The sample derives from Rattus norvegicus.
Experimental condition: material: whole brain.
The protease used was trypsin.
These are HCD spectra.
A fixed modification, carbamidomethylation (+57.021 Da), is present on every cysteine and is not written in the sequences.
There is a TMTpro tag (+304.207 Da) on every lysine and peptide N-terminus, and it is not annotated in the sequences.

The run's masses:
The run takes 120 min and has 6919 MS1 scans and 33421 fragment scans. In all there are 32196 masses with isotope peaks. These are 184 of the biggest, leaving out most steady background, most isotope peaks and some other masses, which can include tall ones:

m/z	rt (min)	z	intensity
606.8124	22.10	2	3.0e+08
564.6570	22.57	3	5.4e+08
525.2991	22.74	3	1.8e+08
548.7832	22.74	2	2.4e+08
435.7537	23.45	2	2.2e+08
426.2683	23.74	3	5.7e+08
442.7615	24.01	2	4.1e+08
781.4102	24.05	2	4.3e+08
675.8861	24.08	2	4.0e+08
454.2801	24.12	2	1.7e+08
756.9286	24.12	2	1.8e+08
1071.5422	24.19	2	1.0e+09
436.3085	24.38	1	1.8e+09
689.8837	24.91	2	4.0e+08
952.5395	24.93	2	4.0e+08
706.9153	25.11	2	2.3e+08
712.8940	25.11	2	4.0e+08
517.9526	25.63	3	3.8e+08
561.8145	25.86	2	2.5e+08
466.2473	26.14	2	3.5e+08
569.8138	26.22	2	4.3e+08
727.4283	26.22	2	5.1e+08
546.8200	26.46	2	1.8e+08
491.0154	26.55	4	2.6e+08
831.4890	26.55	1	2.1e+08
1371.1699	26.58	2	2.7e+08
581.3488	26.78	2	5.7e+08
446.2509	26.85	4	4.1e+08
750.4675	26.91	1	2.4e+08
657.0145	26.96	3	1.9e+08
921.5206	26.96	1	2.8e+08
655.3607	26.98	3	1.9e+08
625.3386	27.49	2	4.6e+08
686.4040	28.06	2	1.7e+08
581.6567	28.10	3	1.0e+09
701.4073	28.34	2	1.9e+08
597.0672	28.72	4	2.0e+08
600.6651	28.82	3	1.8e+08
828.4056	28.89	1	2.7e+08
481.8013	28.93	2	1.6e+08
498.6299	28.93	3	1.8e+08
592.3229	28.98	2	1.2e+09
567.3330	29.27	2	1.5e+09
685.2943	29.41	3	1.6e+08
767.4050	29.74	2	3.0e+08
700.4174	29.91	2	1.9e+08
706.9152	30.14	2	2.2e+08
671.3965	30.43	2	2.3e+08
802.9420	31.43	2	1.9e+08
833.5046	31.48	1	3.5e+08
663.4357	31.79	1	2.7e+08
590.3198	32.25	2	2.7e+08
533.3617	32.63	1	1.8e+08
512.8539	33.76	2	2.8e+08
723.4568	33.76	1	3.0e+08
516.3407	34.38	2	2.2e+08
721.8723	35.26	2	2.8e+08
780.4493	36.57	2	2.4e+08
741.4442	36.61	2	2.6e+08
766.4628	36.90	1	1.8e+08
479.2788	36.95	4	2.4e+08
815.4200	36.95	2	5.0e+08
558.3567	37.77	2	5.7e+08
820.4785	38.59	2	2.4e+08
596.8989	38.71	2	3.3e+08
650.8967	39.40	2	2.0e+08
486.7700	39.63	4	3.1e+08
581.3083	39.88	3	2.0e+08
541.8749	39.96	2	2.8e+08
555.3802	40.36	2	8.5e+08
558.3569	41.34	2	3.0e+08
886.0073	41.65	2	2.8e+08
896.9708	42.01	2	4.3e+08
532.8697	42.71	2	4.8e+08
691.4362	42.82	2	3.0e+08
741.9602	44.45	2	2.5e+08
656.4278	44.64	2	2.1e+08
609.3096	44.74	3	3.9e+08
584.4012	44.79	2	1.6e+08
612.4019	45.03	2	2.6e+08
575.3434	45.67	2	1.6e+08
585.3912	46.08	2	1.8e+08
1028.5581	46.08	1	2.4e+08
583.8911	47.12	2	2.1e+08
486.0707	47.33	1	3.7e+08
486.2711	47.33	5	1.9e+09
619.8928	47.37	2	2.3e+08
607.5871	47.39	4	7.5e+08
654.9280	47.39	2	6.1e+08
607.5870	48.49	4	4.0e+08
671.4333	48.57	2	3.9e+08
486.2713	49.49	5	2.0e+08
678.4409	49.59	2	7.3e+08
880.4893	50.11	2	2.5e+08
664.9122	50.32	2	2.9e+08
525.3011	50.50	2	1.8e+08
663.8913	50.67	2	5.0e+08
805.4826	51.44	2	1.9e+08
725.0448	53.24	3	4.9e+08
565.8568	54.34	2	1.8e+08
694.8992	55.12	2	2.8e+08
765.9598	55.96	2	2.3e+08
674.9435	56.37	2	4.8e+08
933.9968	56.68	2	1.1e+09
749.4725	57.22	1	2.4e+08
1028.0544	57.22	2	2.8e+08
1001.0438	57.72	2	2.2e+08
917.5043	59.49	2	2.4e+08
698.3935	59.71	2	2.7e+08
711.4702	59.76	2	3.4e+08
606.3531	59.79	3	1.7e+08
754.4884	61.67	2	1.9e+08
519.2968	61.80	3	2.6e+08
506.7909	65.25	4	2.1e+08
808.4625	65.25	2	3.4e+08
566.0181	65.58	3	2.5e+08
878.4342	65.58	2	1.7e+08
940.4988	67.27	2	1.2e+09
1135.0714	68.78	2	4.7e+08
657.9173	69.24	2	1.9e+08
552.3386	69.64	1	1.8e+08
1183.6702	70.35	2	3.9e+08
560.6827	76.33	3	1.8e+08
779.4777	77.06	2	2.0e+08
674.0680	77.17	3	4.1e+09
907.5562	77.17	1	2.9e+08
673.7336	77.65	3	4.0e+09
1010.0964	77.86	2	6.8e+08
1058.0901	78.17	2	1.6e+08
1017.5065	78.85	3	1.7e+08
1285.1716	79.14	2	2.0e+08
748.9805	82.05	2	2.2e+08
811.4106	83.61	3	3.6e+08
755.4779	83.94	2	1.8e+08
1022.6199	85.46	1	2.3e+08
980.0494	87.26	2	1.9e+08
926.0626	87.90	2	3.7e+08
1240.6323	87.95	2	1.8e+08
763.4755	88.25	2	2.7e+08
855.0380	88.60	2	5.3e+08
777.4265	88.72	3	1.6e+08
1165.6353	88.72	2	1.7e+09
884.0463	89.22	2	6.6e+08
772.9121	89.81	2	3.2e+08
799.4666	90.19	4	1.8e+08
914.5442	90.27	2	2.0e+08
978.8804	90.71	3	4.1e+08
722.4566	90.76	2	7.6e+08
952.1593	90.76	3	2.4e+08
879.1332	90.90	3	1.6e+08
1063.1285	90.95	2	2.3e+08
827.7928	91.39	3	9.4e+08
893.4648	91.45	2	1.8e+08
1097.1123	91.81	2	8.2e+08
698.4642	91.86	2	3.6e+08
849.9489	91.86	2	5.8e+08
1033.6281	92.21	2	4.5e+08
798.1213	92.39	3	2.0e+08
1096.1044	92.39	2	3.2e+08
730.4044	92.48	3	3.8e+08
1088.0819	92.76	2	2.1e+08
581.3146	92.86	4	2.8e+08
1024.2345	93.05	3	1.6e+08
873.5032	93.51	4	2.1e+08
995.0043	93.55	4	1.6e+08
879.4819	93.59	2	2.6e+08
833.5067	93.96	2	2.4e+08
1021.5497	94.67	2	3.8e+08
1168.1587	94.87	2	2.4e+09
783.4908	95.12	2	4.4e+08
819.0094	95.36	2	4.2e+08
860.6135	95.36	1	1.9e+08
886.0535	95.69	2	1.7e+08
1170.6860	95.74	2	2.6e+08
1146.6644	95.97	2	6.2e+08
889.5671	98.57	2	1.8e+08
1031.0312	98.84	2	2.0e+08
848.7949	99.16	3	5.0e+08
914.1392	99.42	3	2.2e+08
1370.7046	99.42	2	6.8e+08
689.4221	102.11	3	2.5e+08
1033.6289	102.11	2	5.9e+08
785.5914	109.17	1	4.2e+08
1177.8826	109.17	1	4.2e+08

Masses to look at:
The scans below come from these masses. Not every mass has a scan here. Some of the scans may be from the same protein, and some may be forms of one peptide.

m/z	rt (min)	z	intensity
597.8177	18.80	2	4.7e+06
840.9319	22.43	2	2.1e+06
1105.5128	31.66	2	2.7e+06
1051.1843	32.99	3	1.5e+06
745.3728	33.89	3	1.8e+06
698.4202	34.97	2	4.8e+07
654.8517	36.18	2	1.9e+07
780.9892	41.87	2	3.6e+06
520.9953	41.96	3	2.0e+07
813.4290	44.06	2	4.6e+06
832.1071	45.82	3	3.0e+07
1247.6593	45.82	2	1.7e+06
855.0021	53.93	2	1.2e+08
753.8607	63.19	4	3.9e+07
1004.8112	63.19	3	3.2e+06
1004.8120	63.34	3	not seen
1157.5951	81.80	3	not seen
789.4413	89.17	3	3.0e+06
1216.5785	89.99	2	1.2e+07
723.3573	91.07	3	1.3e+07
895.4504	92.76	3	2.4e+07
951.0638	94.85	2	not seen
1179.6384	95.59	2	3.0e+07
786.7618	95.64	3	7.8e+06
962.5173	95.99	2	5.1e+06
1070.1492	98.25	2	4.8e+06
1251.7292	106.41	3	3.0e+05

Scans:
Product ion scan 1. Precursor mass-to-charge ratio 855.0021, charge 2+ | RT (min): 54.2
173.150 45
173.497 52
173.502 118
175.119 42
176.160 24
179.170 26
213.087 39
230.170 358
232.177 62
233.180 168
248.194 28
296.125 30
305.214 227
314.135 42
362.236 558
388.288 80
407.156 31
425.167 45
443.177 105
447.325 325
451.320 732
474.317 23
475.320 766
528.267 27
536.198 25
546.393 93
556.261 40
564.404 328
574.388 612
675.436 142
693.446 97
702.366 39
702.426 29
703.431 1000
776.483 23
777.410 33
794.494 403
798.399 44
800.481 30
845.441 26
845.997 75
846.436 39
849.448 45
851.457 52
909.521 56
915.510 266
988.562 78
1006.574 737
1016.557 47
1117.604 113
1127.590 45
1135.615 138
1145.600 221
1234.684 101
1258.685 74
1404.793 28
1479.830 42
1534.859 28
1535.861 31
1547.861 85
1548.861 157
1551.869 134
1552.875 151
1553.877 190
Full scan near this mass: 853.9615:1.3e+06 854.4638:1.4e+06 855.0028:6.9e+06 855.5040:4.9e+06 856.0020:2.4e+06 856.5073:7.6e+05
Ranked matches:
  GIVEPDTEIK - 99%
Explained peaks: PD internal at 213.09; PDT-H2O internal at 296.13; whole tag at 305.21; PDT internal at 314.14; b1 at 362.24; EPDT internal at 443.18; a2 at 447.33; y1 at 451.32; b2 at 475.32; a3 at 546.39; PDTEI internal at 556.26; y2 at 564.40; b3 at 574.39; y3-H2O at 675.44; y3 at 693.45; b4 at 703.43; y4-H2O at 776.48; y4 at 794.49; b5 at 800.48; p-H2O++ at 846.00; y5 at 909.52; b6 at 915.51; y6-H2O at 988.56; y6 at 1006.57; b7 at 1016.56; y7-H2O at 1117.60; b8-H2O at 1127.59; y7 at 1135.62; b8 at 1145.60; y8 at 1234.68; b9 at 1258.69

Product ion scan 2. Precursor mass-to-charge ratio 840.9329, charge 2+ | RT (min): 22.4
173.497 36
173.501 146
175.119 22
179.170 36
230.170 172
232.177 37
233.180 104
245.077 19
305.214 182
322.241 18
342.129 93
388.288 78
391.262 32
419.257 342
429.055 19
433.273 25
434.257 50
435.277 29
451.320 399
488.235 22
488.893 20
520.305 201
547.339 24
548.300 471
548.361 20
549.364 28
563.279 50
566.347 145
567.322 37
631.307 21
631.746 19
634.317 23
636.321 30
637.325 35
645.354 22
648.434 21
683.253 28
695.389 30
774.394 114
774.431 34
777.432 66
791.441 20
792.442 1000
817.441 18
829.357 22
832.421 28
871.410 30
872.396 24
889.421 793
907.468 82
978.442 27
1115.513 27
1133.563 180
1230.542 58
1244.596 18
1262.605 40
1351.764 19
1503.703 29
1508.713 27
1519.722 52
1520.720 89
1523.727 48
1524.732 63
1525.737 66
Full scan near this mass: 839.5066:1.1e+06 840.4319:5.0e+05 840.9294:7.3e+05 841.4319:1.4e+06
Ranked matches:
  NEPEDPEDK - 99%
Explained peaks: ED internal at 245.08; whole tag at 305.21; PED internal at 342.13; a1 at 391.26; b1 at 419.26; y1 at 451.32; a2 at 520.31; b2 at 548.30; y2 at 566.35; b3 at 645.35; PEDPED internal at 683.25; y3 at 695.39; b4 at 774.39; y4-H2O at 774.43; y4 at 792.44; p-NH3++ at 832.42; b5-H2O at 871.41; b5-NH3 at 872.40; b5 at 889.42; y5 at 907.47; b7 at 1115.51; y7 at 1133.56; b8 at 1230.54; y8-H2O at 1244.60; y8 at 1262.61

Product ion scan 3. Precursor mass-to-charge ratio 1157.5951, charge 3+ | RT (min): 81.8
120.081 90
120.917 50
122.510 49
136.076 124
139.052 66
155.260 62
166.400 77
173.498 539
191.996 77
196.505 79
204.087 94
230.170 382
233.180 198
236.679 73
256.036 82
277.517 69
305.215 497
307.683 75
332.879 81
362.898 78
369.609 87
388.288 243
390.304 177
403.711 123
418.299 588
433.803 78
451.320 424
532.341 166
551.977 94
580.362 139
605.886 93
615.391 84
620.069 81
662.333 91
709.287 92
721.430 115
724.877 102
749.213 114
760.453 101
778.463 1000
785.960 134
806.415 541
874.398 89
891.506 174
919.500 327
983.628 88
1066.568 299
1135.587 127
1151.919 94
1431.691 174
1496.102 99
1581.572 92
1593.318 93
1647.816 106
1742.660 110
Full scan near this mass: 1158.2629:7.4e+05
Ranked matches:
  INCNIFSYDYSGYGASSGKPTEK - 99%
Explained peaks: immonium F at 120.08; immonium Y at 136.08; whole tag at 305.22; a1 at 390.30; b1 at 418.30; y1 at 451.32; b2 at 532.34; y2 at 580.36; y5++ at 605.89; y8++ at 721.43; y4-H2O at 760.45; y4 at 778.46; b4 at 806.42; a5 at 891.51; b5 at 919.50; b6 at 1066.57; b7-H2O at 1135.59; p-NH3+++ at 1151.92; b9 at 1431.69

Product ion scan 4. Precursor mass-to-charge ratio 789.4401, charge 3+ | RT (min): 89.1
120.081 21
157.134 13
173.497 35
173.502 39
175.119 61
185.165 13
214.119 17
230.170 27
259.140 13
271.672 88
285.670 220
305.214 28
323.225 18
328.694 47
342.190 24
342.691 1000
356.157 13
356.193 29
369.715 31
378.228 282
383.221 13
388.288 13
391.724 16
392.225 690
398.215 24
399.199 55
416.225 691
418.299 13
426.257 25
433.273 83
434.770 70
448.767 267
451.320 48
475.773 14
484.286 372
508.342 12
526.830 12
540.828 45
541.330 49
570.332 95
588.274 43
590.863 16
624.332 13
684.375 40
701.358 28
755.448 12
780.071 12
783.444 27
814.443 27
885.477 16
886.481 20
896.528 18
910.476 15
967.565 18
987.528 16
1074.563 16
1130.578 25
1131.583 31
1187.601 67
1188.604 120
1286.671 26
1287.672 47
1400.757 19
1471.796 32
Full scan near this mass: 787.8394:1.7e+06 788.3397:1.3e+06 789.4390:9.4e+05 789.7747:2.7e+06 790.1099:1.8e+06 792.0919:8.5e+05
Ranked matches:
  AGHNVIALVGGSTALLGDPSGR - 99%
Explained peaks: y1 at 175.12; NV internal at 214.12; b3++ at 285.67; whole tag at 305.21; b4++ at 342.69; b5-H2O++ at 383.22; b5++ at 392.23; y4-H2O at 398.22; y4-NH3 at 399.20; y4 at 416.23; b2 at 433.27; b6++ at 448.77; b7-NH3++ at 475.77; b7++ at 484.29; b8++ at 540.83; b8++ M+1 at 541.33; b3 at 570.33; y6 at 588.27; b4 at 684.38; y7 at 701.36; a5 at 755.45; b5 at 783.44; y8 at 814.44; y9 at 885.48; b6 at 896.53; b7 at 967.57; y21-NH3++ at 987.53; y12 at 1130.58; y12 M+1 at 1131.58; y13 at 1187.60; y14 at 1286.67

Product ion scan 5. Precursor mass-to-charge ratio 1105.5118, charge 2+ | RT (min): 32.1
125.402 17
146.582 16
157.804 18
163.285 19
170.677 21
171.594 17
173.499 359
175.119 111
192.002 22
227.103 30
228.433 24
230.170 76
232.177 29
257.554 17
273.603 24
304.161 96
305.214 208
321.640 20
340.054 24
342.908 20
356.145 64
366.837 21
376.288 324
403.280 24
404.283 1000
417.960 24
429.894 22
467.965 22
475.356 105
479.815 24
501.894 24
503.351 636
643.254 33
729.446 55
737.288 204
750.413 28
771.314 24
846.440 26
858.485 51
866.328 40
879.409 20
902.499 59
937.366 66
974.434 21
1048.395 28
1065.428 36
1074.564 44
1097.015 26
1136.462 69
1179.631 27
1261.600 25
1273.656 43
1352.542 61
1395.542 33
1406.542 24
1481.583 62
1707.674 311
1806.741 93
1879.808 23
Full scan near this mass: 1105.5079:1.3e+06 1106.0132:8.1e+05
Ranked matches:
  VVPEESEAQAEGCSEER - 99%
Explained peaks: y1 at 175.12; PE internal at 227.10; y2 at 304.16; whole tag at 305.21; PEE internal at 356.15; a1 at 376.29; b1 at 404.28; a2 at 475.36; b2 at 503.35; PEESEA internal at 643.25; b4 at 729.45; y6 at 737.29; b5 at 858.49; y7 at 866.33; y8 at 937.37; y9-NH3 at 1048.40; y9 at 1065.43; b7 at 1074.56; y10 at 1136.46; b9 at 1273.66; y12 at 1352.54; y13 at 1481.58; y15 at 1707.67; y16 at 1806.74

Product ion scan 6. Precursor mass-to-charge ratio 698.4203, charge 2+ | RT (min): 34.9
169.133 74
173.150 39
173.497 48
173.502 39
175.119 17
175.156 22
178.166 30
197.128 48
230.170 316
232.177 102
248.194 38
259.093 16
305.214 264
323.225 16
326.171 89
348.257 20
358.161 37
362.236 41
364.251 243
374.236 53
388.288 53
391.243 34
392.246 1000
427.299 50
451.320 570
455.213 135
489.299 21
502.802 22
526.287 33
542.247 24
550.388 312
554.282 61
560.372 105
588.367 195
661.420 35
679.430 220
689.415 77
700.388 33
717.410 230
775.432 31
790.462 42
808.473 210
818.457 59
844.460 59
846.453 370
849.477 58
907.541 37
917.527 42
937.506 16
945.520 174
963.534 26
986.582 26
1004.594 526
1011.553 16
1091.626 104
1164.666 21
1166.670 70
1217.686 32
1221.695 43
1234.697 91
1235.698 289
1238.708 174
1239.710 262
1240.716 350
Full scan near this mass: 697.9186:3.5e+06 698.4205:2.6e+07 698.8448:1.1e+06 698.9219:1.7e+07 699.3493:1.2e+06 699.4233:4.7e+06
Ranked matches:
  SPVEEVK - 99%
Explained peaks: PV-CO internal at 169.13; PV internal at 197.13; EE internal at 259.09; whole tag at 305.21; PVE internal at 326.17; VEE internal at 358.16; a1 at 364.25; b1 at 392.25; y1 at 451.32; PVEE internal at 455.21; b2 at 489.30; y6++ at 502.80; y2 at 550.39; PVEEV internal at 554.28; a3 at 560.37; b3 at 588.37; y3-H2O at 661.42; y3 at 679.43; p-H2O++ at 689.42; b4 at 717.41; y4-H2O at 790.46; y4 at 808.47; a5 at 818.46; b5 at 846.45; y5 at 907.54; a6 at 917.53; b6 at 945.52; y6-H2O at 986.58; y6 at 1004.59

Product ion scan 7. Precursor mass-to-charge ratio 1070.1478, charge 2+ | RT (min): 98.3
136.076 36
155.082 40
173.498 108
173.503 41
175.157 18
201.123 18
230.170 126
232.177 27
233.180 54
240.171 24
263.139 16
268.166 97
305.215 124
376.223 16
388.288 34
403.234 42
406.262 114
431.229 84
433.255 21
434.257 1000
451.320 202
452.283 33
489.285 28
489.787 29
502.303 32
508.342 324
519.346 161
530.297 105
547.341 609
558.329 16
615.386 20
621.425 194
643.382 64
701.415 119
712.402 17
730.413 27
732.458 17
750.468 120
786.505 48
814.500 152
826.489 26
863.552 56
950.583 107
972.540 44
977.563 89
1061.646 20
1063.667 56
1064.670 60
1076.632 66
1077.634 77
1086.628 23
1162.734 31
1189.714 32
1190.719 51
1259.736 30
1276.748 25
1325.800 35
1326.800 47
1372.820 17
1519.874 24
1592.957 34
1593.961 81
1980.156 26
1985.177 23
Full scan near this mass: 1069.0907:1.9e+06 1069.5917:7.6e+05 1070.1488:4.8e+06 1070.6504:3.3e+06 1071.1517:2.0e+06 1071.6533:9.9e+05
Ranked matches:
  EIPGIYVLSLEIGK - 99%
Explained peaks: immonium Y at 136.08; PG internal at 155.08; LS internal at 201.12; YV internal at 263.14; IPG internal at 268.17; whole tag at 305.22; IYV internal at 376.22; a1 at 406.26; PGIY internal at 431.23; b1 at 434.26; y1 at 451.32; y2 at 508.34; a2 at 519.35; PGIYV internal at 530.30; b2 at 547.34; y3 at 621.43; PGIYVL internal at 643.38; b4 at 701.42; y4-H2O at 732.46; y4 at 750.47; a5 at 786.51; b5 at 814.50; y5 at 863.55; y6 at 950.58; b6 at 977.56; p-NH3++ at 1061.65; y7 at 1063.67; y7 M+1 at 1064.67; b7 at 1076.63; b7 M+1 at 1077.63; y8 at 1162.73; b8 at 1189.71; b9 at 1276.75; y9 at 1325.80; y9 M+1 at 1326.80; y12 at 1592.96

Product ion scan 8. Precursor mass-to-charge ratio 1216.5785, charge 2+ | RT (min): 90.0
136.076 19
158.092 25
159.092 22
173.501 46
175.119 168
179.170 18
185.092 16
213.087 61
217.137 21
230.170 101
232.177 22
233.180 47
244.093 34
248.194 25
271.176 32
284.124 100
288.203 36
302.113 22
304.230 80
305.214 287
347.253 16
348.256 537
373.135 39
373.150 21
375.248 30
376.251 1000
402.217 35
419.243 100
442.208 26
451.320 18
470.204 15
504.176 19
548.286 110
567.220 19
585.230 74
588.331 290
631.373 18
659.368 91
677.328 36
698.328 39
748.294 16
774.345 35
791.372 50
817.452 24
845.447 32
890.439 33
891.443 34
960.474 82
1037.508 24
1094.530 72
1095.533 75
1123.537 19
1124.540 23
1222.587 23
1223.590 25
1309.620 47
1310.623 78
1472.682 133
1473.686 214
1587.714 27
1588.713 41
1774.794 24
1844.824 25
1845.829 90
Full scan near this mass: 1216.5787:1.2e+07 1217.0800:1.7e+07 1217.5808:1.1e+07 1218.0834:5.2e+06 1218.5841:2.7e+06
Ranked matches:
  APDAWDYSQGFVNEEMIR - 99%
Explained peaks: immonium Y at 136.08; y1-NH3 at 158.09; immonium W at 159.09; y1 at 175.12; PD-CO internal at 185.09; PD internal at 213.09; NE internal at 244.09; y2-NH3 at 271.18; PDA internal at 284.12; y2 at 288.20; WD internal at 302.11; whole tag at 305.21; a1 at 348.26; NEE internal at 373.14; DAW internal at 373.15; b1 at 376.25; y3-NH3 at 402.22; y3 at 419.24; PDAW internal at 470.20; NEEM internal at 504.18; y4 at 548.29; PDAWD internal at 585.23; b3 at 588.33; a4 at 631.37; b4 at 659.37; y5 at 677.33; PDAWDY internal at 748.29; y6-NH3 at 774.35; y6 at 791.37; a5 at 817.45; b5 at 845.45; y7 at 890.44; y7 M+1 at 891.44; b6 at 960.47; y8 at 1037.51; y9 at 1094.53; y9 M+1 at 1095.53; b7 at 1123.54; b7 M+1 at 1124.54; y10 at 1222.59; y10 M+1 at 1223.59; y11 at 1309.62; y12 at 1472.68; y12 M+1 at 1473.69; y13 at 1587.71; y13 M+1 at 1588.71; y15 at 1844.82

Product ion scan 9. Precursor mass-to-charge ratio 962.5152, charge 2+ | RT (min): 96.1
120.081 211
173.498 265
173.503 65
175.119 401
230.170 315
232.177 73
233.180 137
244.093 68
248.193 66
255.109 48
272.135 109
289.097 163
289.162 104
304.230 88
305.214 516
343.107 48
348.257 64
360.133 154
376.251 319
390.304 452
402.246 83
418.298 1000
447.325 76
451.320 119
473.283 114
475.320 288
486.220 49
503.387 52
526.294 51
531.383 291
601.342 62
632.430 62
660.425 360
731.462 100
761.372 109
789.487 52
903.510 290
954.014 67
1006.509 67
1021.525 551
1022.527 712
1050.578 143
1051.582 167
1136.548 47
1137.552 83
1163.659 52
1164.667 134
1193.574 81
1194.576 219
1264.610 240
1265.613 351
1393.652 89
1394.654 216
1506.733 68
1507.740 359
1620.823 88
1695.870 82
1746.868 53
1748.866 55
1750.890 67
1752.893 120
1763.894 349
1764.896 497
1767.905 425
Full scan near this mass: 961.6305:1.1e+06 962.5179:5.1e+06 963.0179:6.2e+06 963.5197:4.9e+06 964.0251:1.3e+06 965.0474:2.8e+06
Ranked matches:
  LLEAGDFICQALNR - 99%
Explained peaks: immonium F at 120.08; y1 at 175.12; AGD internal at 244.09; y2-NH3 at 272.14; CQ internal at 289.10; y2 at 289.16; whole tag at 305.21; CQA internal at 360.13; a1 at 390.30; y3 at 402.25; b1 at 418.30; y4 at 473.28; a2 at 503.39; b2 at 531.38; y5 at 601.34; a3 at 632.43; b3 at 660.43; b4 at 731.46; y6 at 761.37; b6 at 903.51; y8 at 1021.53; b7 at 1050.58; b7 M+1 at 1051.58; y9 at 1136.55; b8 at 1163.66; y10 at 1193.57; y11 at 1264.61; y11 M+1 at 1265.61; y12 at 1393.65; y13 at 1506.73

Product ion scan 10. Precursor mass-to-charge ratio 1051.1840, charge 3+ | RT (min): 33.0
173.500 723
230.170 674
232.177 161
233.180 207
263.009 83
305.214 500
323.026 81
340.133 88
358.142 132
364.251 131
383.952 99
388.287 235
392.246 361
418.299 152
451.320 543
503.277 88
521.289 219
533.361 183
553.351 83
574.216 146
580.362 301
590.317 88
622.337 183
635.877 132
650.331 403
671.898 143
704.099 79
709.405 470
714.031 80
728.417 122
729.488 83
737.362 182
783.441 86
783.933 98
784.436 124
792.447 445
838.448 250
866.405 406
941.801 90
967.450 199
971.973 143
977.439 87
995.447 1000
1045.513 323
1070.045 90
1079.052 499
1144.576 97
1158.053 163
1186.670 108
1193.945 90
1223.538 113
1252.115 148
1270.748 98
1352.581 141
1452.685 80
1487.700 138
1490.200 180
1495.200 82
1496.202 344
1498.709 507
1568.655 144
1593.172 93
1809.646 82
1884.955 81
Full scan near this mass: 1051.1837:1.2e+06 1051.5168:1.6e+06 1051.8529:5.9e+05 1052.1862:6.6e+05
Ranked matches:
  SEESEEPMETDQNAKEEEK - 99%
Explained peaks: whole tag at 305.21; EPM-H2O internal at 340.13; EPM internal at 358.14; a1 at 364.25; b1 at 392.25; y1 at 451.32; b2-H2O at 503.28; b2 at 521.29; PMETD internal at 574.22; y2 at 580.36; a3 at 622.34; y5++ at 635.88; b3 at 650.33; y3 at 709.41; y7++ at 728.42; b4 at 737.36; y8-H2O++ at 783.44; y8-NH3++ at 783.93; y8-NH3++ M+1 at 784.44; y8++ at 792.45; y4 at 838.45; b5 at 866.41; a6 at 967.45; b6-H2O at 977.44; b6 at 995.45; p-NH3+++ at 1045.51; y13-H2O++ at 1070.05; y13++ at 1079.05; b8 at 1223.54; y5 at 1270.75; b9 at 1352.58; b11 at 1568.66

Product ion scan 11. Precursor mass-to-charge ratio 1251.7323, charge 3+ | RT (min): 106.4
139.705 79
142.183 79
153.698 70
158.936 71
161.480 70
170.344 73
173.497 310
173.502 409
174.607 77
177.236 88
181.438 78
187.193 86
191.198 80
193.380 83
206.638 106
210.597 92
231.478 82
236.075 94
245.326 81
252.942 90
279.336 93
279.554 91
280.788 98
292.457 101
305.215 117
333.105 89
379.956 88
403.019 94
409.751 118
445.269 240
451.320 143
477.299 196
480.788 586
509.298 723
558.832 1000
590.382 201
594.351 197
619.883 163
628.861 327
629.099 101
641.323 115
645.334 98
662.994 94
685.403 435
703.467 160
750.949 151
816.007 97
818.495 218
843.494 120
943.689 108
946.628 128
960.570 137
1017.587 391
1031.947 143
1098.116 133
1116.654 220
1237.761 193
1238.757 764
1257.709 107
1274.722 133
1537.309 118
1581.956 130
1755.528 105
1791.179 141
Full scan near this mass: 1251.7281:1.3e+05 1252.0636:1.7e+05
Ranked matches:
  TALLDAAGVASLLTTAEAVVTEIPKEEK - 90%
Explained peaks: whole tag at 305.22; y1 at 451.32; b2 at 477.30; b3 at 590.38; y5++ at 619.88; b4 at 703.47; b5 at 818.50; b7 at 960.57; b8 at 1017.59; b9 at 1116.65; y5 at 1238.76; b11 at 1274.72

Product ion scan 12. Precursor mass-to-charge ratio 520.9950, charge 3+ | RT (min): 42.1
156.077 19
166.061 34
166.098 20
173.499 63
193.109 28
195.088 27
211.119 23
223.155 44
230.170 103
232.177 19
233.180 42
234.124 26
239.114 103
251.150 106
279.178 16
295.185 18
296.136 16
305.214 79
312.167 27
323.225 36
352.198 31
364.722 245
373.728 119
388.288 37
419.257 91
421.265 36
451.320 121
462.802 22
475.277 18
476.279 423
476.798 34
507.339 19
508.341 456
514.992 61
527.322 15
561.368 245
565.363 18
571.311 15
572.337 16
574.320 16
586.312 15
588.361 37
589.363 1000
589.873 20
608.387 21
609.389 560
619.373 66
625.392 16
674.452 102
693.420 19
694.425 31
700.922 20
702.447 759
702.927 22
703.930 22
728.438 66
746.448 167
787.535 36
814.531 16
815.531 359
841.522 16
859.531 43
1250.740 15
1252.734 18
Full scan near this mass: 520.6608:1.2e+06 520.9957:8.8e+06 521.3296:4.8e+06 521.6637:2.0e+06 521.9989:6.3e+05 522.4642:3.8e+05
Ranked matches:
  NGLILHTGK - 99%
Explained peaks: HT-CO internal at 211.12; LH-CO internal at 223.16; HT internal at 239.11; LH internal at 251.15; HTG internal at 296.14; whole tag at 305.21; LHT internal at 352.20; y4-H2O++ at 364.72; y4++ at 373.73; b1 at 419.26; y5-H2O++ at 421.27; y1 at 451.32; b2 at 476.28; b6++ at 476.80; y2 at 508.34; p-H2O+++ at 514.99; b7++ at 527.32; a3 at 561.37; b3-NH3 at 572.34; b3 at 589.36; y3 at 609.39; a4 at 674.45; b4 at 702.45; y4-H2O at 728.44; y4 at 746.45; a5 at 787.54; b5 at 815.53; y5-H2O at 841.52; y5 at 859.53

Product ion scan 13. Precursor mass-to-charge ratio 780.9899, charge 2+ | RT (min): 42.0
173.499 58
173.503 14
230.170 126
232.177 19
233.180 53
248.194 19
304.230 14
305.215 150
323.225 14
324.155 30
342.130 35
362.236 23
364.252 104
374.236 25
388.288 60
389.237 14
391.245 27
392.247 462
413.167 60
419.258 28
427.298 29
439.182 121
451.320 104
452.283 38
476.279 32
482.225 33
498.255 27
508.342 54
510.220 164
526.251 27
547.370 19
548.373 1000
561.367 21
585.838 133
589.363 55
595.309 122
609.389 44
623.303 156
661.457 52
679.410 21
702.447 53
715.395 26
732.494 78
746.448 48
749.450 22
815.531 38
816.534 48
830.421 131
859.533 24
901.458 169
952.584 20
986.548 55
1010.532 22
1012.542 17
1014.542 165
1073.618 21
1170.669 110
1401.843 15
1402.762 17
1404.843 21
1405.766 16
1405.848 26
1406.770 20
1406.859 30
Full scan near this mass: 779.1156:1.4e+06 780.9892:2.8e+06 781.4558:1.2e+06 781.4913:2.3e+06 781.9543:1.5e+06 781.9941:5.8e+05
Same neutral mass as scan 12, at another charge and at about the same time. The peaks in common include that scan's b3, b4, b5, y1, y2, y3, y4 and y5.
Ranked matches:
  NGLILHTGK - 90%
Explained peaks: whole tag at 305.22; b1 at 419.26; y1 at 451.32; b2 at 476.28; y2 at 508.34; a3 at 561.37; b3 at 589.36; y3 at 609.39; b4 at 702.45; y4 at 746.45; b5 at 815.53; y5 at 859.53; b6 at 952.58
Likely interfering peptide: SPPEDAIPK [z=2] - y2 at 548.37; y3 at 661.46; b4 at 715.40; y4 at 732.49; b5 at 830.42; b6 at 901.46; b7 at 1014.54; y7 at 1073.62; y8 at 1170.67

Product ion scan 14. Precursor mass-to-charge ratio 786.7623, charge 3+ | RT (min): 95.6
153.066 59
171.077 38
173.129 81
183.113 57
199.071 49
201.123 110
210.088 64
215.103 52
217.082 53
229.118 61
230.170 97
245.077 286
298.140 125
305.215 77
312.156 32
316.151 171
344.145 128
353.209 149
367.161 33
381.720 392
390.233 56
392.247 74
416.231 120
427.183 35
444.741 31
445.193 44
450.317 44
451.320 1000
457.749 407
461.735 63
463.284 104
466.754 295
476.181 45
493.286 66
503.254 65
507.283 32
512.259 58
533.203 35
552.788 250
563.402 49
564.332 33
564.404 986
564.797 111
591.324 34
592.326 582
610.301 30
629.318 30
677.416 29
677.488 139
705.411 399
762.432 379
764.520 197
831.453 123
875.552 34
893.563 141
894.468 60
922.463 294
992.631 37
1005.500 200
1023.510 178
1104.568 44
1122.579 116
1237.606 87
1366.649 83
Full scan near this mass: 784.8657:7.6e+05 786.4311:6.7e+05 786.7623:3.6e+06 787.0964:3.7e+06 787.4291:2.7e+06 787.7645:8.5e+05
Ranked matches:
  SAELGCTVDEVESLIK - 99%
Explained peaks: TV-CO internal at 173.13; TV-H2O internal at 183.11; ES-H2O internal at 199.07; TV internal at 201.12; VD internal at 215.10; ES internal at 217.08; EV internal at 229.12; DE internal at 245.08; TVD-H2O internal at 298.14; whole tag at 305.22; TVD internal at 316.15; VDE internal at 344.15; b1 at 392.25; TVDE internal at 445.19; y1 at 451.32; b2 at 463.28; CTVD internal at 476.18; a3 at 564.33; y2 at 564.40; b3 at 592.33; a4 at 677.42; y3 at 677.49; b4 at 705.41; b5 at 762.43; y4 at 764.52; y5-H2O at 875.55; y5 at 893.56; a6 at 894.47; b6 at 922.46; y6 at 992.63; b7-H2O at 1005.50; b7 at 1023.51; b8-H2O at 1104.57; b8 at 1122.58; b9 at 1237.61; b10 at 1366.65

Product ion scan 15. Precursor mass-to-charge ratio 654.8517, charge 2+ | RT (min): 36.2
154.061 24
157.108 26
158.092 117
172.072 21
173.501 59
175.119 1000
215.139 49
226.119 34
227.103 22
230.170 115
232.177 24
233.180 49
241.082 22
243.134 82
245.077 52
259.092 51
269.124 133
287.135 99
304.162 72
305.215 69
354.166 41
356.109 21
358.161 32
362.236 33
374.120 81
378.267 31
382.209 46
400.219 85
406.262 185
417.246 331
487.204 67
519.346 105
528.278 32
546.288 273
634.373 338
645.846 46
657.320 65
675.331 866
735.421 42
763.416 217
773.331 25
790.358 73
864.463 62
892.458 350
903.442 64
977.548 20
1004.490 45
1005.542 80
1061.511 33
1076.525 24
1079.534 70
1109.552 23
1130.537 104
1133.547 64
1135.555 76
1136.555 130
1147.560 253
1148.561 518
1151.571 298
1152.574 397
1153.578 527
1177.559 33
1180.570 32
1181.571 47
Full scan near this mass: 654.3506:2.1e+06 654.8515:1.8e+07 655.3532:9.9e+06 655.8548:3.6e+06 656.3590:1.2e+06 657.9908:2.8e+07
Ranked matches:
  TIDEELER - 99%
Explained peaks: y1-H2O at 157.11; y1-NH3 at 158.09; y1 at 175.12; EL-CO internal at 215.14; EE-H2O internal at 241.08; EL internal at 243.13; DE internal at 245.08; EE internal at 259.09; y2-NH3 at 287.14; y2 at 304.16; whole tag at 305.22; DEE-H2O internal at 356.11; IDE internal at 358.16; DEE internal at 374.12; a1 at 378.27; y3-NH3 at 400.22; b1 at 406.26; y3 at 417.25; IDEE internal at 487.20; b2 at 519.35; y4-H2O at 528.28; y4 at 546.29; b3 at 634.37; p-H2O++ at 645.85; y5-H2O at 657.32; y5 at 675.33; a4 at 735.42; b4 at 763.42; y6-NH3 at 773.33; y6 at 790.36; a5 at 864.46; b5 at 892.46; y7 at 903.44; a6 at 977.55; b6 at 1005.54

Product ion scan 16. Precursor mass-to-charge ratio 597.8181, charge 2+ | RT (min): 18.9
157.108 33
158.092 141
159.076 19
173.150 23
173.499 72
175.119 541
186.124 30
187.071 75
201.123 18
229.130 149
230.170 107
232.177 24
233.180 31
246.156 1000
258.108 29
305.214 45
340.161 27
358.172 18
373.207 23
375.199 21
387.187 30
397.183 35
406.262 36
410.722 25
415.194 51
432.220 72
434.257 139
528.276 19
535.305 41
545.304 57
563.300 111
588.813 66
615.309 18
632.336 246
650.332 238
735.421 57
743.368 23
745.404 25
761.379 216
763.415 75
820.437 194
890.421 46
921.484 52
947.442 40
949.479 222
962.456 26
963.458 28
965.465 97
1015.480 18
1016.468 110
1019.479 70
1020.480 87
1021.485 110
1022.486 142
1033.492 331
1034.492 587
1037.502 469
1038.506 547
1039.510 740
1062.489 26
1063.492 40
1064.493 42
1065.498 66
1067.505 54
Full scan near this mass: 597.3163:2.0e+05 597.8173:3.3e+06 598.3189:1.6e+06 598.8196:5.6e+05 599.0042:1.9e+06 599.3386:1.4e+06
Ranked matches:
  EESLGEAR - 99%
Explained peaks: y1-H2O at 157.11; y1-NH3 at 158.09; GE-CO internal at 159.08; y1 at 175.12; GE internal at 187.07; SL internal at 201.12; y2-NH3 at 229.13; y2 at 246.16; GEA internal at 258.11; whole tag at 305.21; y3-NH3 at 358.17; y3 at 375.20; ESLG internal at 387.19; a1 at 406.26; y4-NH3 at 415.19; y4 at 432.22; b1 at 434.26; y5-NH3 at 528.28; a2 at 535.31; y5 at 545.30; b2 at 563.30; p-H2O++ at 588.81; y6-NH3 at 615.31; y6 at 632.34; b3 at 650.33; a4 at 735.42; y7-H2O at 743.37; b4-H2O at 745.40; y7 at 761.38; b4 at 763.42; b5 at 820.44; a6 at 921.48; b6 at 949.48

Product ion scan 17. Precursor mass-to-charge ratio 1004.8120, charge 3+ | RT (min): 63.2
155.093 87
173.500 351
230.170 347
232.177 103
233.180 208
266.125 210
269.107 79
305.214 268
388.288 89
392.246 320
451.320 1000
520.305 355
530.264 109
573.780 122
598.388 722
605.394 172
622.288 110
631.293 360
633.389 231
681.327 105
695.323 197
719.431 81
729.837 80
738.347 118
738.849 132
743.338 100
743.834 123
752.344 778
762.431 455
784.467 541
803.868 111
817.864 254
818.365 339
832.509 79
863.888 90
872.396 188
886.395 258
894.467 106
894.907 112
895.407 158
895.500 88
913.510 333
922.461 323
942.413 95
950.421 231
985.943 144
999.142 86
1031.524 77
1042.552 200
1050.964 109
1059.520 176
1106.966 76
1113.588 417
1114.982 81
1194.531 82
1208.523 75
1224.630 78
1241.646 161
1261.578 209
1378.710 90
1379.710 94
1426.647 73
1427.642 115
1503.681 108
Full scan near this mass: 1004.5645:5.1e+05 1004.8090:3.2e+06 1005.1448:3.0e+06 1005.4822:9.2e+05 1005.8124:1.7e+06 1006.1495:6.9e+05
Ranked matches:
  SQLECHSDQNMHQAEEWFK - 99%
Explained peaks: HQ internal at 266.13; MH internal at 269.11; whole tag at 305.21; b1 at 392.25; y1 at 451.32; b2 at 520.31; b6++ at 530.26; b7++ at 573.78; y2 at 598.39; a3 at 605.39; b8-H2O++ at 622.29; b8++ at 631.29; b3 at 633.39; b9++ at 695.32; b10-H2O++ at 743.34; b10-NH3++ at 743.83; b10++ at 752.34; b4 at 762.43; y3 at 784.47; b11++ at 817.86; b11++ M+1 at 818.37; b12++ at 886.40; a5 at 894.47; y4-H2O at 895.50; y4 at 913.51; b5 at 922.46; b13++ at 950.42; b14++ at 985.94; p-NH3+++ at 999.14; a6 at 1031.52; y5 at 1042.55; b6 at 1059.52; y6 at 1113.59; b16++ at 1114.98; y7-NH3 at 1224.63; y7 at 1241.65; b8 at 1261.58; y8 at 1378.71; y8 M+1 at 1379.71; b10 at 1503.68

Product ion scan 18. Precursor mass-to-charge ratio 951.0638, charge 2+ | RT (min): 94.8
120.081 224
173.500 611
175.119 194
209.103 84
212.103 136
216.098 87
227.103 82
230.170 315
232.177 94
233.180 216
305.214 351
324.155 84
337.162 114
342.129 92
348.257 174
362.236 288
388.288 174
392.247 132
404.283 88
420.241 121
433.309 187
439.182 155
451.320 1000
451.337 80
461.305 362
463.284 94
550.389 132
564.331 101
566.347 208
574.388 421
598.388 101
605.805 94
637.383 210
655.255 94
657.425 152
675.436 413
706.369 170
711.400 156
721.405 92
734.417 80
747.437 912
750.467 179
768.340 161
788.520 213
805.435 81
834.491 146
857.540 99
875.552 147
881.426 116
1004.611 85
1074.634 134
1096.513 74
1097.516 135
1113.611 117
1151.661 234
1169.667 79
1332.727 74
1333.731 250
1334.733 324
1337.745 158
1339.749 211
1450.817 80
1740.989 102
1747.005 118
Ranked matches:
  GVLTLSFELADK - 99%
Explained peaks: immonium F at 120.08; whole tag at 305.21; b1 at 362.24; a2 at 433.31; y1 at 451.32; b2 at 461.31; y2 at 566.35; b3 at 574.39; y3 at 637.38; b4-H2O at 657.43; b4 at 675.44; y4 at 750.47; b5 at 788.52; b6-H2O at 857.54; b6 at 875.55; b7-H2O at 1004.61; y7 at 1113.61; b8 at 1151.66; b11 at 1450.82

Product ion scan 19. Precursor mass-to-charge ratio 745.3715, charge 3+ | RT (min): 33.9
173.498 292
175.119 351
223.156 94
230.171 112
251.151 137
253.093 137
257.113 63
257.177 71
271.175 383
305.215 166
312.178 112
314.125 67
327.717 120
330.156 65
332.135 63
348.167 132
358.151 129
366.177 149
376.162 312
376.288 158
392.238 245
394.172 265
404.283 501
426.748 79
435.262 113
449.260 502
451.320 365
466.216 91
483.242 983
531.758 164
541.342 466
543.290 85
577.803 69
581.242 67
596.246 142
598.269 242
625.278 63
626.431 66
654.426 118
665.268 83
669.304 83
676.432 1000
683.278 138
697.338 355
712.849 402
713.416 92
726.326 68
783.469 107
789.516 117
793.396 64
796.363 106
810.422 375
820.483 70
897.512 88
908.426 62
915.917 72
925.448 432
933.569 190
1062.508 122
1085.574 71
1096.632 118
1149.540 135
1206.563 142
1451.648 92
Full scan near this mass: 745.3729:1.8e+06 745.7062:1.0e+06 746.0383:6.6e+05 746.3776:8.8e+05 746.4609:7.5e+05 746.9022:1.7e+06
Ranked matches:
  VHLENMGSHDIVDGNHR - 99%
Explained peaks: y1 at 175.12; HL-CO internal at 223.16; HL internal at 251.15; HD internal at 253.09; b2++ at 271.18; whole tag at 305.22; y2 at 312.18; b3++ at 327.72; HDI internal at 366.18; a1 at 376.29; b4++ at 392.24; b1 at 404.28; b5++ at 449.26; y4-NH3 at 466.22; y4 at 483.24; y9++ at 531.76; b2 at 541.34; b7++ at 543.29; b8-H2O++ at 577.80; y5-NH3 at 581.24; y5 at 598.27; a3 at 626.43; b3 at 654.43; y12++ at 669.30; y6 at 697.34; b10++ at 712.85; y13++ at 726.33; b4 at 783.47; y7-NH3 at 793.40; y7 at 810.42; b5 at 897.51; y8-NH3 at 908.43; y16++ at 915.92; y8 at 925.45; y9 at 1062.51; b7 at 1085.57; y10 at 1149.54; y11 at 1206.56; y13 at 1451.65

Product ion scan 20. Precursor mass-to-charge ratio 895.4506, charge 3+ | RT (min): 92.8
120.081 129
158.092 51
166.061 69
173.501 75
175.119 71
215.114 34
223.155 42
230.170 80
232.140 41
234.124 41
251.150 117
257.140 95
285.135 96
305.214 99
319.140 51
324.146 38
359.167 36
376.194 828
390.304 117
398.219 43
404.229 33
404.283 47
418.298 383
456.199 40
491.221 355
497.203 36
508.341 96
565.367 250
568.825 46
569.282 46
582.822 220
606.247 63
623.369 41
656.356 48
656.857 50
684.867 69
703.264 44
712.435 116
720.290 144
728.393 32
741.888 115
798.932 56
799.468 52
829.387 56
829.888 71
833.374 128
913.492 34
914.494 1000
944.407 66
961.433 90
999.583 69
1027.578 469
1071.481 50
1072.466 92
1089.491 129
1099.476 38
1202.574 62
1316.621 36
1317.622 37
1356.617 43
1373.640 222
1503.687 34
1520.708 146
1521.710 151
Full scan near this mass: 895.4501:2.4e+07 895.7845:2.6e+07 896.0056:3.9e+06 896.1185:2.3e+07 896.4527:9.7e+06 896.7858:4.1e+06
Ranked matches:
  IFFSDIHFGNIQQINDDGSGR - 99%
Explained peaks: immonium F at 120.08; y1-NH3 at 158.09; y1 at 175.12; y2-NH3 at 215.11; IH-CO internal at 223.16; y2 at 232.14; IH internal at 251.15; HF-CO internal at 257.14; HF internal at 285.14; whole tag at 305.21; FGN internal at 319.14; y4-NH3 at 359.17; y4 at 376.19; a1 at 390.30; IHF internal at 398.22; b1 at 418.30; HFGN internal at 456.20; y5 at 491.22; FFSD internal at 497.20; b2 at 565.37; b7++ at 582.82; y6 at 606.25; b8++ at 656.36; b8++ M+1 at 656.86; b9++ at 684.87; y7-NH3 at 703.26; b3 at 712.44; y7 at 720.29; b10++ at 741.89; b4 at 799.47; y15++ at 829.39; y15++ M+1 at 829.89; y8 at 833.37; b5 at 914.49; y9-NH3 at 944.41; y9 at 961.43; a6 at 999.58; b6 at 1027.58; y10-H2O at 1071.48; y10-NH3 at 1072.47; y10 at 1089.49; y11 at 1202.57; y12 at 1316.62; y12 M+1 at 1317.62; y13-NH3 at 1356.62; y13 at 1373.64; y14-NH3 at 1503.69; y14 at 1520.71; y14 M+1 at 1521.71

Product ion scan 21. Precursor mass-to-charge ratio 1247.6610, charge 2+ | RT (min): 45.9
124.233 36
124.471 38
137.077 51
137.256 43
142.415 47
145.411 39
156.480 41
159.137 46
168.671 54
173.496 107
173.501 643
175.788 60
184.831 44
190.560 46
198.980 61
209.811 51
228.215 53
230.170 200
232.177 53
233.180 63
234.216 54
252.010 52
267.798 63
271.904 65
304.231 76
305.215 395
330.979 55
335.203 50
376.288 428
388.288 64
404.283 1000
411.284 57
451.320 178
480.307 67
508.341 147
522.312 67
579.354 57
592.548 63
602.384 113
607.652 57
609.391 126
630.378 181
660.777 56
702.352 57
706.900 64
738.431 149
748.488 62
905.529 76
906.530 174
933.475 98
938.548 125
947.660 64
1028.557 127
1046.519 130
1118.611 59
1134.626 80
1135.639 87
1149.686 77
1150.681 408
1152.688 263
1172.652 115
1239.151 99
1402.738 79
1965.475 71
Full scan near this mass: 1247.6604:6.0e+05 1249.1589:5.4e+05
Ranked matches:
  VPEPNNHTEYASIETGK - 99%
Explained peaks: whole tag at 305.22; a1 at 376.29; b1 at 404.28; y1 at 451.32; y2 at 508.34; a3 at 602.38; y3 at 609.39; b3 at 630.38; y4 at 738.43; y6 at 938.55; y8 at 1172.65; p-NH3++ at 1239.15; y10 at 1402.74

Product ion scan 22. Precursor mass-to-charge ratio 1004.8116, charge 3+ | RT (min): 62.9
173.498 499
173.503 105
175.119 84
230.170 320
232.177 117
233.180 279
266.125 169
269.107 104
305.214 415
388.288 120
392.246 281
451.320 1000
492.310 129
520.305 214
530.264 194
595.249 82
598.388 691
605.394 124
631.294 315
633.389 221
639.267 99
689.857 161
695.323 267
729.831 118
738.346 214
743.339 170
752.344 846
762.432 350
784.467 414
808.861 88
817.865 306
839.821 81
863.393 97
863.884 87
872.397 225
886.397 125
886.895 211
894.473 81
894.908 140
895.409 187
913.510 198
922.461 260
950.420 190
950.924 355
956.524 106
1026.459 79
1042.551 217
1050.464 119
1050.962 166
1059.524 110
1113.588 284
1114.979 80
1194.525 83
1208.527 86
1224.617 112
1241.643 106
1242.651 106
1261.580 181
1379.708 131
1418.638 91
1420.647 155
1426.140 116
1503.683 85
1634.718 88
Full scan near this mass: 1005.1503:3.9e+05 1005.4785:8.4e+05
The same precursor as scan 17 and at about the same time. Shared peaks include scan 17's b16++, y1, y2, y3, y4, y5, y6 and y7.
Ranked matches:
  SQLECHSDQNMHQAEEWFK - 99%
Explained peaks: HQ internal at 266.13; MH internal at 269.11; whole tag at 305.21; b1 at 392.25; y1 at 451.32; a2 at 492.31; b2 at 520.31; b6++ at 530.26; y2 at 598.39; a3 at 605.39; b8++ at 631.29; b3 at 633.39; y8++ at 689.86; b9++ at 695.32; b10-H2O++ at 743.34; b10++ at 752.34; b4 at 762.43; y3 at 784.47; b11-H2O++ at 808.86; b11++ at 817.87; b12++ at 886.40; b12++ M+1 at 886.90; a5 at 894.47; y4 at 913.51; b5 at 922.46; b13++ at 950.42; b13++ M+1 at 950.92; y5 at 1042.55; b15++ at 1050.46; b15++ M+1 at 1050.96; b6 at 1059.52; y6 at 1113.59; b16++ at 1114.98; y7-NH3 at 1224.62; y7 at 1241.64; y7 M+1 at 1242.65; b8 at 1261.58; b10 at 1503.68; b11 at 1634.72

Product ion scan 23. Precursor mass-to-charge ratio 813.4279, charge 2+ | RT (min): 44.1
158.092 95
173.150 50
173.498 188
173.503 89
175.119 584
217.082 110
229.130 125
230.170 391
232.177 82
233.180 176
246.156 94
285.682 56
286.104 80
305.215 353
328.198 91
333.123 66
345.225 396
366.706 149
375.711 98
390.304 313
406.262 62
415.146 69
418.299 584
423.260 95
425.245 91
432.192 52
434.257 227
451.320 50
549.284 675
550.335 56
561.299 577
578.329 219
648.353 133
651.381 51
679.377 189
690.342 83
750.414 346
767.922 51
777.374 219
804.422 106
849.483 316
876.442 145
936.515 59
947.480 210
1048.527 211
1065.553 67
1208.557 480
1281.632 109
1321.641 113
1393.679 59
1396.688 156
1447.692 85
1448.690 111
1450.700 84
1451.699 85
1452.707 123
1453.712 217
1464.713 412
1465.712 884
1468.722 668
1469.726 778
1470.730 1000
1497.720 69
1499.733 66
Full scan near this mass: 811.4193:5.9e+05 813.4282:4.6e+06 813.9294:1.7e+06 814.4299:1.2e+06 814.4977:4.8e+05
Ranked matches:
  LCTAVSESEVAR - 99%
Explained peaks: y1-NH3 at 158.09; y1 at 175.12; SE internal at 217.08; y2-NH3 at 229.13; y2 at 246.16; whole tag at 305.22; y3-NH3 at 328.20; CTA internal at 333.12; y3 at 345.23; a1 at 390.30; b1 at 418.30; CTAV internal at 432.19; a2 at 550.34; y5 at 561.30; b2 at 578.33; a3 at 651.38; b3 at 679.38; y6 at 690.34; b4 at 750.41; y7 at 777.37; p-H2O++ at 804.42; b5 at 849.48; y8 at 876.44; b6 at 936.52; y9 at 947.48; y10 at 1048.53; b7 at 1065.55; y11 at 1208.56; b9 at 1281.63

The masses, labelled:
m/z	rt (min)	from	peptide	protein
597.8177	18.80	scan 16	EESLGEAR	Sptbn2
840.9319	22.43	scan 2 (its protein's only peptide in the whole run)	NEPEDPEDK	Zmynd8 (rests on one peptide)
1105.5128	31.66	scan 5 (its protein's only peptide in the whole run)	VVPEESEAQAEGCSEER	Nhp2 (rests on one peptide)
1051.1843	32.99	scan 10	SEESEEPMETDQNAKEEEK	Hspa4
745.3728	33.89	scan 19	VHLENMGSHDIVDGNHR	Sptbn2
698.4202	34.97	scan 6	SPVEEVK	Nefm (or a close relative)
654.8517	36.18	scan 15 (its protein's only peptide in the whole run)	TIDEELER	Tmx2 (rests on one peptide)
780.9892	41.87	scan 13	NGLILHTGK	Nrxn3
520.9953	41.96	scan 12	NGLILHTGK	Nrxn3
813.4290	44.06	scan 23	LCTAVSESEVAR	Pmpcb
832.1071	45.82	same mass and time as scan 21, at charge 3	VPEPNNHTEYASIETGK	Sirpa
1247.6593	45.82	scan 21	VPEPNNHTEYASIETGK	Sirpa
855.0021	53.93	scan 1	GIVEPDTEIK	Sirpa
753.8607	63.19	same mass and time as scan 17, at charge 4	SQLECHSDQNMHQAEEWFK	Nefm
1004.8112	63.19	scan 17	SQLECHSDQNMHQAEEWFK	Nefm
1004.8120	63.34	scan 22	SQLECHSDQNMHQAEEWFK	Nefm
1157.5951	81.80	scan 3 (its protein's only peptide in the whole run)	INCNIFSYDYSGYGASSGKPTEK	Abhd17b (rests on one peptide)
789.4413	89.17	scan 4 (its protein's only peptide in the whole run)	AGHNVIALVGGSTALLGDPSGR	Yars2 (rests on one peptide)
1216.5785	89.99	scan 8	APDAWDYSQGFVNEEMIR	Cyb5r3
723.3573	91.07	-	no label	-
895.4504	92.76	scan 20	IFFSDIHFGNIQQINDDGSGR	Lrp1
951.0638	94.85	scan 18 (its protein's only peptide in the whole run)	GVLTLSFELADK	Pgm2 (rests on one peptide)
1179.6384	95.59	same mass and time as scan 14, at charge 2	SAELGCTVDEVESLIK	Sptbn2
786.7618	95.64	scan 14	SAELGCTVDEVESLIK	Sptbn2
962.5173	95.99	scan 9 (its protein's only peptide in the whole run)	LLEAGDFICQALNR	Hmgcl (rests on one peptide)
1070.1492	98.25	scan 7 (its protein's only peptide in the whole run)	EIPGIYVLSLEIGK	Ppt1 (rests on one peptide)
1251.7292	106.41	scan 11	TALLDAAGVASLLTTAEAVVTEIPKEEK	Hspd1

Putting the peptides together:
- Scans 1 and 21: 2 peptides of Tyrosine-protein phosphatase non-receptor type substrate 1 (Sirpa, P97710). These scans cover residues 128-137 and 451-467 of its 509 residues.
- Scans 6, 17 and 22: 2 peptides of Neurofilament medium polypeptide (Nefm, P12839). These scans cover residues 274-292 and 609-615 of its 846 residues. 1 of the peptides could also come from a close relative.
- Scans 14, 16 and 19: 3 peptides of Spectrin beta chain, non-erythrocytic 2 (Sptbn2, Q9QWN8). These scans cover residues 131-147, 1058-1065 and 2038-2053 of its 2388 residues.